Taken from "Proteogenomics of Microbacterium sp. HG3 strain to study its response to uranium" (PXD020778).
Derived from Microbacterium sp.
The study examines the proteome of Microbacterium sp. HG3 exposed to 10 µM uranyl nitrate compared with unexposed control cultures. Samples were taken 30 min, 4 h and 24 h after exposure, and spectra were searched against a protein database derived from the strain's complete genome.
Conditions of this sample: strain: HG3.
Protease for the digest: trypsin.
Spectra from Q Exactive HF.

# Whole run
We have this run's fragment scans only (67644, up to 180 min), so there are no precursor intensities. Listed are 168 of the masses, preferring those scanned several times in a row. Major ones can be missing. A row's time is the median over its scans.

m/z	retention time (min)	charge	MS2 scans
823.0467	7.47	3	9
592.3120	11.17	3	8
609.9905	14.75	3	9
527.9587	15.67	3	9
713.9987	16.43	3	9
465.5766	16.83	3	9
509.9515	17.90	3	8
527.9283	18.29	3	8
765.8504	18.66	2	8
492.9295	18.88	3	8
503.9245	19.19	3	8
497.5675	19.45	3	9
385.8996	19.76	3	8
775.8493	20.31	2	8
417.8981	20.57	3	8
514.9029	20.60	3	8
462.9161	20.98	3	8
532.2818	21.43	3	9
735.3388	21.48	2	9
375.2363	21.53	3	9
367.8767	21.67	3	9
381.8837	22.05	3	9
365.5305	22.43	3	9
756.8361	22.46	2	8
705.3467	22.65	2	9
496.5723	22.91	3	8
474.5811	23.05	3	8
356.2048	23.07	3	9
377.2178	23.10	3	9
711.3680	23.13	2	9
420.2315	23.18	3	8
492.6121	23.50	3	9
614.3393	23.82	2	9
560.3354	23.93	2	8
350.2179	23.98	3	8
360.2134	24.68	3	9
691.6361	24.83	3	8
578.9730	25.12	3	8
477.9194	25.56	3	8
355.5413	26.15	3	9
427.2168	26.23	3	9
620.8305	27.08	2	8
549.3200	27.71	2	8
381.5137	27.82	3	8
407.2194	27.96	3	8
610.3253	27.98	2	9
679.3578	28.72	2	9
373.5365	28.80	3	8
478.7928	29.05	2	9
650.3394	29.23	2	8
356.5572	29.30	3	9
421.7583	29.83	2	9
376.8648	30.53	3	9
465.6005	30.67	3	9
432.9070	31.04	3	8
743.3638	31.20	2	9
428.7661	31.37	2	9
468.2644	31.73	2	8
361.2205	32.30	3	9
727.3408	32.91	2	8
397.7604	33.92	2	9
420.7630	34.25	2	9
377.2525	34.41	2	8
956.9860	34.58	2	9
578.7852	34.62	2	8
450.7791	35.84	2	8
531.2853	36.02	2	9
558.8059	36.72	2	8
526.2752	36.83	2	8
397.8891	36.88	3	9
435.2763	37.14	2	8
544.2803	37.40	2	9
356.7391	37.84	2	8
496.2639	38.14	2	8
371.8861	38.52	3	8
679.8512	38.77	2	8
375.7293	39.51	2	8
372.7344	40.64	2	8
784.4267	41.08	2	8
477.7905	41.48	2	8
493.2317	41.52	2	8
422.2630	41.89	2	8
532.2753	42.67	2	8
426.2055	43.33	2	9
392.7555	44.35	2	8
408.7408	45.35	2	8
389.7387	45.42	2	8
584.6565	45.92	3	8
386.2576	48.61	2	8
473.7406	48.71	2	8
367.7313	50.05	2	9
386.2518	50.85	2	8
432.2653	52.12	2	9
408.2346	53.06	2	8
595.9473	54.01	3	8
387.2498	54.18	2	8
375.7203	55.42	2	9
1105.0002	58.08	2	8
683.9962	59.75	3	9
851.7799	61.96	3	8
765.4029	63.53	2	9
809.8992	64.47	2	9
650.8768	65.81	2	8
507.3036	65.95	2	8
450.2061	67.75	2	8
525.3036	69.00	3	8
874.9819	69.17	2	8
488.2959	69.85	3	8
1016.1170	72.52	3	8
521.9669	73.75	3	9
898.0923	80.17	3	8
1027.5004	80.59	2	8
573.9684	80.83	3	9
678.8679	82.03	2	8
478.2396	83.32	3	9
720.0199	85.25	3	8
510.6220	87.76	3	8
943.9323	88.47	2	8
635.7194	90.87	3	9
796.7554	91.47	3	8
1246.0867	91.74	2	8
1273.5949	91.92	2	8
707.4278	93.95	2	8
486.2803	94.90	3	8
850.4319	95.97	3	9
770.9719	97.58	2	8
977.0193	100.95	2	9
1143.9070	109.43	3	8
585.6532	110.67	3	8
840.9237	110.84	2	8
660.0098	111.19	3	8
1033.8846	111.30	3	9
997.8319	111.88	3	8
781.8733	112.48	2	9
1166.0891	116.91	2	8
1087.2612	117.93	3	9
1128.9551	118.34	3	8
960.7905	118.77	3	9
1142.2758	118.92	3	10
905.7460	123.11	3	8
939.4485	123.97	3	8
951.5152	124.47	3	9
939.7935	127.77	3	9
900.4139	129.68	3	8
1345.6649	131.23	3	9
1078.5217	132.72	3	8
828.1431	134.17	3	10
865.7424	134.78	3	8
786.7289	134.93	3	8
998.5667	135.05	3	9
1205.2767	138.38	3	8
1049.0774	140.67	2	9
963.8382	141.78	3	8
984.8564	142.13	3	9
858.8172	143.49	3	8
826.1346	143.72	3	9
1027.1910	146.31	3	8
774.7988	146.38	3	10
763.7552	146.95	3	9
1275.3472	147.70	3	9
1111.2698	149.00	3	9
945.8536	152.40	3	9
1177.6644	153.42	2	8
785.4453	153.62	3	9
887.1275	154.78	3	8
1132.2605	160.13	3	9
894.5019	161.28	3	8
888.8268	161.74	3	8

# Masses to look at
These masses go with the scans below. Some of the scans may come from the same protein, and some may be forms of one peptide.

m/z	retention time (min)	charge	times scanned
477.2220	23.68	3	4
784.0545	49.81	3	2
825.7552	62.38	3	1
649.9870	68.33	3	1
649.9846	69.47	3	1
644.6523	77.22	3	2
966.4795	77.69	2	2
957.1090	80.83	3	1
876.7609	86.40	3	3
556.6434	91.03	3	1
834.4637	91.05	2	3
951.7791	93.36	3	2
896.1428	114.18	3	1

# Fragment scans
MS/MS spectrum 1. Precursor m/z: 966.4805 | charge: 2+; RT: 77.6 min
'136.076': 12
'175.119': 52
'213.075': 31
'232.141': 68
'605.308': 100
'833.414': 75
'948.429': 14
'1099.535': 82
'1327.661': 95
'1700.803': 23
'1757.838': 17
Leading candidate: SEEGLRAGLADLDMIEGR (prob. 0.90)
Interpreted peaks:
175.119  y1
232.141  y2
605.308  y5
833.414  y7
948.429  y8
1099.535  b11
1327.661  b13
1700.803  b16
1757.838  b17

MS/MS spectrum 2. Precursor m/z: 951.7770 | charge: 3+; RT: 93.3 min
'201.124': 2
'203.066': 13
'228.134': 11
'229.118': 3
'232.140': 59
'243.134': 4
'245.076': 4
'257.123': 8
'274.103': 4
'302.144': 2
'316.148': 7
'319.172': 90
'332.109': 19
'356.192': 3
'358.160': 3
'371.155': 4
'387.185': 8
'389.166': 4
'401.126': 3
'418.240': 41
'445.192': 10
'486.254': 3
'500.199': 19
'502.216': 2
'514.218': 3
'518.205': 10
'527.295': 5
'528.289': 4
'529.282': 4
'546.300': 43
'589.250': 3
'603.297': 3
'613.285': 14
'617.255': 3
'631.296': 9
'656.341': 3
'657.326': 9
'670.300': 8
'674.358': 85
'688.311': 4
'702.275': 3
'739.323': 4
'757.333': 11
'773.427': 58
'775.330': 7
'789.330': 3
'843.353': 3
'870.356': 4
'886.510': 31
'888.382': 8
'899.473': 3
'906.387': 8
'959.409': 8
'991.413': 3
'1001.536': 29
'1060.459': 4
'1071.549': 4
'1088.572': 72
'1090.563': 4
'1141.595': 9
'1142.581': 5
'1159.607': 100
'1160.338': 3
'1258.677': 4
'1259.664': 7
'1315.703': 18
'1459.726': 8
Leading candidate: SVSDELGSMATNSDGSGVASDLVQQVSGR (prob. 0.99)
Interpreted peaks:
201.124  int DL-CO
203.066  int SD
228.134  int VQ
229.118  int DL
232.140  y2
243.134  int EL
245.076  int DE
257.123  int QQ
274.103  int ASD
302.144  y3-NH3
316.148  int SDL
319.172  y3
332.109  int SDE
356.192  int VQQ
358.160  int DEL
371.155  b4-H2O
387.185  int ELGS
389.166  b4
418.240  y4
445.192  int SDEL
500.199  b5-H2O
518.205  b5
528.289  y5-H2O
546.300  y5
603.297  a6
613.285  b6-H2O
631.296  b6
656.341  y6-H2O
657.326  y6-NH3
670.300  b7-H2O
674.358  y6
688.311  b7
757.333  b8-H2O
773.427  y7
886.510  y8
888.382  b9-H2O
906.387  b9
959.409  b10-H2O
1001.536  y9
1060.459  b11-H2O
1071.549  y10-NH3
1088.572  y10
1141.595  y11-H2O
1142.581  y11-NH3
1159.607  y11
1258.677  y12
1315.703  y13

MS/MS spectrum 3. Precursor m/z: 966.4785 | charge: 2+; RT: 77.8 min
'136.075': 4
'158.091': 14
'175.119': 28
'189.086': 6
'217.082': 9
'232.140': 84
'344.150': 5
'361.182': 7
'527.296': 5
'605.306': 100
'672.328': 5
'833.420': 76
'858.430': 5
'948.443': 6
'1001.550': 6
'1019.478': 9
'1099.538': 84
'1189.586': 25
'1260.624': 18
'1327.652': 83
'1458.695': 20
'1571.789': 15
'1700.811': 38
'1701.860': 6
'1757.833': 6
Same precursor as scan 1 and at about the same time. Recurring here: that scan's b13, b16, b17, y1, y2, y5, y7 and y8.
Leading candidate: SEEGLRAGLADLDMIEGR (prob. 0.99)
Interpreted peaks:
158.091  y1-NH3
175.119  y1
189.086  a2
217.082  b2
232.140  y2
361.182  y3
605.306  y5
672.328  b6
833.420  y7
858.430  y16^2
948.443  y8
1019.478  y9
1099.538  b11
1189.586  y11
1260.624  y12
1327.652  b13
1458.695  b14
1571.789  b15
1700.811  b16
1757.833  b17

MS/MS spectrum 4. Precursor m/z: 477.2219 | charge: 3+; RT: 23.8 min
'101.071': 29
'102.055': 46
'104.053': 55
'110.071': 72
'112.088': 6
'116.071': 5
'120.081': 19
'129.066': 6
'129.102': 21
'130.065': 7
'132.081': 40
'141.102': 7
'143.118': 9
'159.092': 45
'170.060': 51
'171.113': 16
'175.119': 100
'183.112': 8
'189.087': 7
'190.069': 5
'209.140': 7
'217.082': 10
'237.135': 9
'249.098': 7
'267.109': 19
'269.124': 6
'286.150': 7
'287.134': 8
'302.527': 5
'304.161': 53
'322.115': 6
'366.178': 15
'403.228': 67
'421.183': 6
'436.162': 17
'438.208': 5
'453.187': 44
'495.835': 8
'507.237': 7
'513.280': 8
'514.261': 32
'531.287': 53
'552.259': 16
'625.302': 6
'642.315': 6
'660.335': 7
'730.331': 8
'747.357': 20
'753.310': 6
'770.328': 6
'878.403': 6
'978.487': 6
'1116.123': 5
Leading candidate: WEHVMSEQVER (prob. 0.99)
From: DtxR family transcriptional regulator (F6W70_04060, A0A4Y4B1N6, Microbacterium maritypicum)
Interpreted peaks:
101.071  imm Q
102.055  imm E
104.053  imm M
110.071  imm H
112.088  imm R-NH3
159.092  imm W
175.119  y1
189.087  int SE-CO
209.140  int HV-CO
217.082  int SE
237.135  int HV
249.098  int EH-H2O
267.109  int EH
286.150  y2-H2O
287.134  y2-NH3
304.161  y2
366.178  int EHV
403.228  y3
453.187  b3
513.280  y4-H2O
514.261  y4-NH3
531.287  y4
552.259  b4
642.315  y5-H2O
660.335  y5
730.331  y6-NH3
747.357  y6
770.328  b6
878.403  y7

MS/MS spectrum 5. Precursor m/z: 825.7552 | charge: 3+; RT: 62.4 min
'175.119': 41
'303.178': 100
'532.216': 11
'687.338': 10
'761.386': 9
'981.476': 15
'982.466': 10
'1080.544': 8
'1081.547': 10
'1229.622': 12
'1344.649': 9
Leading candidate: MERDGLVIVSEDRTLELTDAGR (prob. 0.90)
From: DtxR family transcriptional regulator (F6W70_04060, A0A4Y4B1N6, Microbacterium maritypicum)
Interpreted peaks:
175.119  y1
303.178  y3
532.216  b4
761.386  y7
1229.622  b11
1344.649  b12

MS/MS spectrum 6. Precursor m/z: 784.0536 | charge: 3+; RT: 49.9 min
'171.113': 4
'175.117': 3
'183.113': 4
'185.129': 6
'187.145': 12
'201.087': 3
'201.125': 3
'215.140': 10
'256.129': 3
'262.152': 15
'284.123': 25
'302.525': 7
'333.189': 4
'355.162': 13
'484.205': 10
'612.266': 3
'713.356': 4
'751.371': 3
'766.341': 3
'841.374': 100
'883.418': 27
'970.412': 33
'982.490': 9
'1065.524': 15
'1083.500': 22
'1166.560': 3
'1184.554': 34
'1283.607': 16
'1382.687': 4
Leading candidate: LAPGEAEGATAVVTLEPC[Carbamidomethyl]NHTGR (prob. 0.90)
Interpreted peaks:
171.113  int AV
175.117  y1
183.113  int VT-H2O
185.129  b2
187.145  int TL-CO
201.087  int EA
201.125  int VT
215.140  int TL
284.123  int PGE
333.189  y3
355.162  int APGE
484.205  int PGEAE
841.374  y7
970.412  y8
1083.500  y9
1184.554  y10
1283.607  y11
1382.687  y12

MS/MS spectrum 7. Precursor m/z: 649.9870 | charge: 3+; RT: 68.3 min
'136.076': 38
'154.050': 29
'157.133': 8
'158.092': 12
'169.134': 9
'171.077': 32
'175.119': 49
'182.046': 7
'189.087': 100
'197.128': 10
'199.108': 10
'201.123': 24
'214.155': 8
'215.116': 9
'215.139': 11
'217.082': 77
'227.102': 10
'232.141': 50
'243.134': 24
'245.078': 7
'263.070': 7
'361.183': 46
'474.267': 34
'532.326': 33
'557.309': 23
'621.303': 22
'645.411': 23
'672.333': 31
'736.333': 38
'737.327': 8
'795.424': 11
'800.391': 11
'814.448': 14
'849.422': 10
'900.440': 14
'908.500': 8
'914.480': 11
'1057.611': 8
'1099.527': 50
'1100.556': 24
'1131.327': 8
Compared with scan 1, the neutral mass is about 15.99 Da heavier. The peaks in common include scan 1's b11, y1 and y2. Shifted by that mass: that scan's y5 to 621.303, y7 to 849.422.
Leading candidate: SEEGLRAGLADLDM[Oxidation]IEGR (prob. 0.99)
Interpreted peaks:
158.092  y1-NH3
175.119  y1
189.087  a2
215.116  y2-NH3
215.139  int IE-CO
217.082  b2
232.141  y2
243.134  int IE
263.070  int DM[Oxidation]
361.183  y3
474.267  y4
621.303  y5
672.333  b6
736.333  y6
800.391  b8
849.422  y7
900.440  y8-CH4SO
1099.527  b11

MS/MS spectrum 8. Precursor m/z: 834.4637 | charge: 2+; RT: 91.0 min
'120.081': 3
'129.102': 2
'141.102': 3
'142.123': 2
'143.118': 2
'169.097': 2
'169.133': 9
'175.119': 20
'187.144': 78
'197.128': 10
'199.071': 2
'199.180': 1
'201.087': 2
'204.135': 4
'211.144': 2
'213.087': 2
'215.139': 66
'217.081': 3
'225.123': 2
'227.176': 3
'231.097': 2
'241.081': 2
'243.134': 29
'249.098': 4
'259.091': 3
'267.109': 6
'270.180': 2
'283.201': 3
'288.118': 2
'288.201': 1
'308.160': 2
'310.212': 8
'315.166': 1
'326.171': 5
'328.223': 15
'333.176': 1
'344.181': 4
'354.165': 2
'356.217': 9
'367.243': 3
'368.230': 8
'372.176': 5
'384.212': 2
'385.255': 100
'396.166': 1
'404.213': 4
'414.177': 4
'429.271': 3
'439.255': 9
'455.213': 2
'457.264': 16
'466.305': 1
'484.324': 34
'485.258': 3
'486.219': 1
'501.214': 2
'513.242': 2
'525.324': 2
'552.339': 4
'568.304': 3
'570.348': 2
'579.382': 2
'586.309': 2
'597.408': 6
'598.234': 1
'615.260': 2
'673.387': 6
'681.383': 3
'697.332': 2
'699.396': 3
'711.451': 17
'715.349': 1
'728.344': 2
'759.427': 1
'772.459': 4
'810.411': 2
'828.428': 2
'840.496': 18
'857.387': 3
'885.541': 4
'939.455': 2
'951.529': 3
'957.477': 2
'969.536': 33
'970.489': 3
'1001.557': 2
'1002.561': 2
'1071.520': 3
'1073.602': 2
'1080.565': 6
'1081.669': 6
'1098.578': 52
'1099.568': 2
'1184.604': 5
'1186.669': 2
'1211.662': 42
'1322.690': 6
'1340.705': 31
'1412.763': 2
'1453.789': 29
Leading candidate: TILELEEENIVPLR (prob. 0.99)
From: DtxR family transcriptional regulator (F6W70_04060, A0A4Y4B1N6, Microbacterium maritypicum)
Interpreted peaks:
175.119  y1
187.144  a2
197.128  b2-H2O
199.180  int IL-CO
211.144  int PL
215.139  b2
225.123  int LE-H2O
227.176  int IL
231.097  int EE-CO
241.081  int EE-H2O
243.134  int LE
259.091  int EE
288.201  y2
310.212  b3-H2O
328.223  b3
354.165  int ELE-H2O
356.217  int ILE
367.243  y3-H2O
368.230  y3-NH3
372.176  int ELE
385.255  y3
429.271  a4
439.255  b4-H2O
457.264  b4
484.324  y4
485.258  int LELE
486.219  int EENI
552.339  b5-H2O
570.348  b5
597.408  y5
681.383  b6-H2O
699.396  b6
711.451  y6
828.428  b7
840.496  y7
951.529  y8-H2O
957.477  b8
969.536  y8
1071.520  b9
1080.565  y9-H2O
1098.578  y9
1184.604  b10
1211.662  y10
1322.690  y11-H2O
1340.705  y11
1453.789  y12

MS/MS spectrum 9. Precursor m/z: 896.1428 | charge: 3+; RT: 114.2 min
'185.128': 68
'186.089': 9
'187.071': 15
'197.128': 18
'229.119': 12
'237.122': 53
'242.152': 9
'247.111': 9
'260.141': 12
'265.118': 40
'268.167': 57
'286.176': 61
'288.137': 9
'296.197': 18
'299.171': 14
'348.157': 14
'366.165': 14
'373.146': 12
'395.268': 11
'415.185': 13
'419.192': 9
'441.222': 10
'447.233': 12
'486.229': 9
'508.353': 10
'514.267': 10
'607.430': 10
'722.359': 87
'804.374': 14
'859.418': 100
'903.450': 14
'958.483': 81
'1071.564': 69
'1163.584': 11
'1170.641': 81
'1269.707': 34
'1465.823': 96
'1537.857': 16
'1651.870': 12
Leading candidate: LATYTWGELDAPVVVIVHGFASNAR (prob. 0.90)
Interpreted peaks:
185.128  b2
186.089  int NA
187.071  int GE
197.128  int PV
229.119  int LD
237.122  int TY-CO
265.118  int TY
268.167  b3-H2O
286.176  b3
296.197  int PVV
348.157  int TYT-H2O
366.165  int TYT
395.268  int PVVV
415.185  int GELD
441.222  int VHGF
447.233  y4
508.353  int PVVVI
722.359  y7
859.418  y8
958.483  y9
1071.564  y10
1170.641  y11
1269.707  y12
1465.823  y14
1651.870  y16

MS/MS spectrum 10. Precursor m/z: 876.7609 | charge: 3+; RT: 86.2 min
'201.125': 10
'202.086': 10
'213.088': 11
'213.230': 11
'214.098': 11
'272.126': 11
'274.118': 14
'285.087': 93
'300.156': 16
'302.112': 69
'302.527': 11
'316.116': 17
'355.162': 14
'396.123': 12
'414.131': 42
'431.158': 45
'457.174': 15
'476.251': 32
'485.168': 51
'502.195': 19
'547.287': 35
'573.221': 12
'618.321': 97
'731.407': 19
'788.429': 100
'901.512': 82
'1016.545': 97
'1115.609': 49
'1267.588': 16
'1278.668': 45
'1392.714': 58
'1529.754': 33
Leading candidate: WDEAAGEIVQHNYVDLGIAAATER (prob. 0.99)
Interpreted peaks:
272.126  int EAA
274.118  a2
300.156  int GEI
302.112  b2
316.116  int DEA
431.158  b3
476.251  y4
502.195  b4
547.287  y5
573.221  b5
618.321  y6
731.407  y7
788.429  y8
901.512  y9
1016.545  y10
1115.609  y11
1278.668  y12
1392.714  y13
1529.754  y14

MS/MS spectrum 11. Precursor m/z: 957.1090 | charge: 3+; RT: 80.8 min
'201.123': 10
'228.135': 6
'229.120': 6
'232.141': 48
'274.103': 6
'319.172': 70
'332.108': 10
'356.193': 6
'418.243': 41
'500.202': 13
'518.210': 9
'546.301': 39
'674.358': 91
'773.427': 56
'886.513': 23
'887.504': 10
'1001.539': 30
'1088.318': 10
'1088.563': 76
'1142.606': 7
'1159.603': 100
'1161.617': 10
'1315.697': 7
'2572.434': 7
Against scan 2, this peptide measures about 16.00 Da heavier. Shared peaks include scan 2's y5, y6, y7, y8, y9, y10, y11 and y13.
Leading candidate: SVSDELGSM[Oxidation]ATNSDGSGVASDLVQQVSGR (prob. 0.90)
Interpreted peaks:
201.123  int DL-CO
228.135  int VQ
229.120  int DL
232.141  y2
274.103  int ASD
319.172  y3
332.108  int SDE
356.193  int VQQ
418.243  y4
500.202  b5-H2O
518.210  b5
546.301  y5
674.358  y6
773.427  y7
886.513  y8
1001.539  y9
1088.563  y10
1159.603  y11
1315.697  y13

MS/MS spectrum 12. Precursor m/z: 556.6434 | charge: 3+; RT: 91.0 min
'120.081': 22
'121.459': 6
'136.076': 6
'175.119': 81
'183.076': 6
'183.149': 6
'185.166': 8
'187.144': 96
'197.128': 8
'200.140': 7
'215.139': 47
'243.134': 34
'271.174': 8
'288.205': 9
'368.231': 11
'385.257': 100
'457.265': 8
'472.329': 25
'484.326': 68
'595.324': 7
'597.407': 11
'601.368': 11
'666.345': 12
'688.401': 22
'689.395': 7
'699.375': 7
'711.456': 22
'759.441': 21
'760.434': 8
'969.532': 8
The same neutral mass as scan 8, in a different charge state and at about the same time. The peaks in common include scan 8's b4, y1, y2, y3, y4, y5, y6 and y8.
Leading candidate: TILELEEENIVPLR (prob. 0.99)
From: DtxR family transcriptional regulator (F6W70_04060, A0A4Y4B1N6, Microbacterium maritypicum)
Interpreted peaks:
175.119  y1
187.144  a2
197.128  b2-H2O
215.139  b2
243.134  int LE
271.174  y2-NH3
288.205  y2
368.231  y3-NH3
385.257  y3
457.265  b4
484.326  y4
597.407  y5
711.456  y6
969.532  y8
Probably co-isolated: APSPELALEASEAIIR, 3+, precursor 556.30. Ions: y5 601.368, b7 666.345, y6 688.401, y7 759.441

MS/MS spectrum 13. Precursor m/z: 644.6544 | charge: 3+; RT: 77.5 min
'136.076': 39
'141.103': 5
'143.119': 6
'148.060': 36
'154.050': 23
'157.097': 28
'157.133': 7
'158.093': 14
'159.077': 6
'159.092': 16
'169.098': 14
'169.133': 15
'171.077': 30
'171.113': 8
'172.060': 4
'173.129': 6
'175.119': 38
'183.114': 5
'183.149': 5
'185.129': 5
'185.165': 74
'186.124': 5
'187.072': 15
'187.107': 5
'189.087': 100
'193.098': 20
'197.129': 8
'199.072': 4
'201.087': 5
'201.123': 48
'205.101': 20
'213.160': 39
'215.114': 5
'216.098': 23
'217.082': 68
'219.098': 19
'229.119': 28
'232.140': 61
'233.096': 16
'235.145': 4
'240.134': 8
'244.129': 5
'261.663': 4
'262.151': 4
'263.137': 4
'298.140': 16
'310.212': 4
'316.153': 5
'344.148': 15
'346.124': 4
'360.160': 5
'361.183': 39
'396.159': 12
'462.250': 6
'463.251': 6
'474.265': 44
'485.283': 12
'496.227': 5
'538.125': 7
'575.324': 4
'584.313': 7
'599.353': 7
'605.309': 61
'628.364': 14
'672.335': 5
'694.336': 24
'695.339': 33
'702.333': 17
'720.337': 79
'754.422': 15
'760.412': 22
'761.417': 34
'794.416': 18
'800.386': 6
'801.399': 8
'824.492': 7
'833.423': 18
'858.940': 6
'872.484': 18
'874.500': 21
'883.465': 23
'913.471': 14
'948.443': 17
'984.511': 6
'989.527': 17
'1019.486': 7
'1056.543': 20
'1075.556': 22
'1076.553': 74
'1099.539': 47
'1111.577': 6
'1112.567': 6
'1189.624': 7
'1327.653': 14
Same neutral mass as scan 3, at another charge and at about the same time. The peaks in common include that scan's b13, y1, y2, y3, y5, y7, y8 and y9.
Leading candidate: SEEGLRAGLADLDMIEGR (prob. 0.99)
Interpreted peaks:
158.093  y1-NH3
175.119  y1
189.087  a2
199.072  b2-H2O
215.114  y2-NH3
217.082  b2
232.140  y2
344.148  int DLD
346.124  b3
360.160  int LDM
361.183  y3
474.265  y4
605.309  y5
672.335  b6
702.333  y6-H2O
720.337  y6
800.386  b8
833.423  y7
913.471  b9
948.443  y8
984.511  b10
1019.486  y9
1099.539  b11
1327.653  b13

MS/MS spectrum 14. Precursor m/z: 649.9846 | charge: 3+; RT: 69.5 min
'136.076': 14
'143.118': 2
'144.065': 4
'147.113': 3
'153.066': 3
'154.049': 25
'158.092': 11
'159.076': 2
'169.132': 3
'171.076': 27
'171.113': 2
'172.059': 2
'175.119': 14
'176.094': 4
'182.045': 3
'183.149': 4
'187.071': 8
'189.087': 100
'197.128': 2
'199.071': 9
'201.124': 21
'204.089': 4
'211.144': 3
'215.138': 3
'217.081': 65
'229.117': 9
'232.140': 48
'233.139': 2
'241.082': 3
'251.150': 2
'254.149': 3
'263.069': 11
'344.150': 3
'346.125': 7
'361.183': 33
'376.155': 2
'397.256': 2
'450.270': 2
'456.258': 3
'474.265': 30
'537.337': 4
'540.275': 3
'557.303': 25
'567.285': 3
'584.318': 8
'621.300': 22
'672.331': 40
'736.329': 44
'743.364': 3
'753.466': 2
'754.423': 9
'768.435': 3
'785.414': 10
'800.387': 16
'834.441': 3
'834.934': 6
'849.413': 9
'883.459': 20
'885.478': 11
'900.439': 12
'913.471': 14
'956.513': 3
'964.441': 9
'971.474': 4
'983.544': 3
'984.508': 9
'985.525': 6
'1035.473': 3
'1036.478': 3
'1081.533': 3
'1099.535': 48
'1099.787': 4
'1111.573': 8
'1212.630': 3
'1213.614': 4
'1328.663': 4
Same precursor as scan 7. The peaks in common include scan 7's b11, y1, y2, y3, y4, y5, y6 and y7.
Leading candidate: SEEGLRAGLADLDM[Oxidation]IEGR (prob. 0.99)
Interpreted peaks:
143.118  int GL-CO
158.092  y1-NH3
159.076  int EG-CO
171.113  int GL
175.119  y1
187.071  int EG
189.087  a2
199.071  b2-H2O
201.124  int DL-CO
217.081  b2
229.117  int DL
232.140  y2
263.069  int DM[Oxidation]
346.125  b3
361.183  y3
376.155  int LDM[Oxidation]
456.258  y4-H2O
474.265  y4
557.303  y5-CH4SO
621.300  y5
672.331  b6
736.329  y6
743.364  b7
785.414  y7-CH4SO
800.387  b8
849.413  y7
885.478  a9
900.439  y8-CH4SO
913.471  b9
956.513  a10
964.441  y8
971.474  y9-CH4SO
984.508  b10
1035.473  y9
1036.478  y9 13C
1081.533  b11-H2O
1099.535  b11
1212.630  b12

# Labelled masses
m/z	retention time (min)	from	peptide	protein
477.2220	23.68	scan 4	WEHVMSEQVER	DtxR family transcriptional regulator (A0A4Y4B1N6)
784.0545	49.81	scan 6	LAPGEAEGATAVVTLEPC[Carbamidomethyl]NHTGR	-
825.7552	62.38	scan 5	MERDGLVIVSEDRTLELTDAGR	DtxR family transcriptional regulator (A0A4Y4B1N6)
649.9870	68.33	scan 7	SEEGLRAGLADLDM[Oxidation]IEGR	-
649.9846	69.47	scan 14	SEEGLRAGLADLDM[Oxidation]IEGR	-
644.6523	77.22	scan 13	SEEGLRAGLADLDMIEGR	-
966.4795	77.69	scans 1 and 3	SEEGLRAGLADLDMIEGR	-
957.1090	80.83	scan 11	SVSDELGSM[Oxidation]ATNSDGSGVASDLVQQVSGR	-
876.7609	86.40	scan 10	WDEAAGEIVQHNYVDLGIAAATER	-
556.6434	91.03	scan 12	TILELEEENIVPLR	DtxR family transcriptional regulator (A0A4Y4B1N6)
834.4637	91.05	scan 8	TILELEEENIVPLR	DtxR family transcriptional regulator (A0A4Y4B1N6)
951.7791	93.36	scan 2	SVSDELGSMATNSDGSGVASDLVQQVSGR	-
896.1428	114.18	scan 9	LATYTWGELDAPVVVIVHGFASNAR	-

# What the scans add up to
- Scans 4, 5, 8 and 12: 3 peptides of DtxR family transcriptional regulator (F6W70_04060, A0A4Y4B1N6, Microbacterium maritypicum). These scans cover residues 14-27, 48-69 and 104-114 of its 233 residues.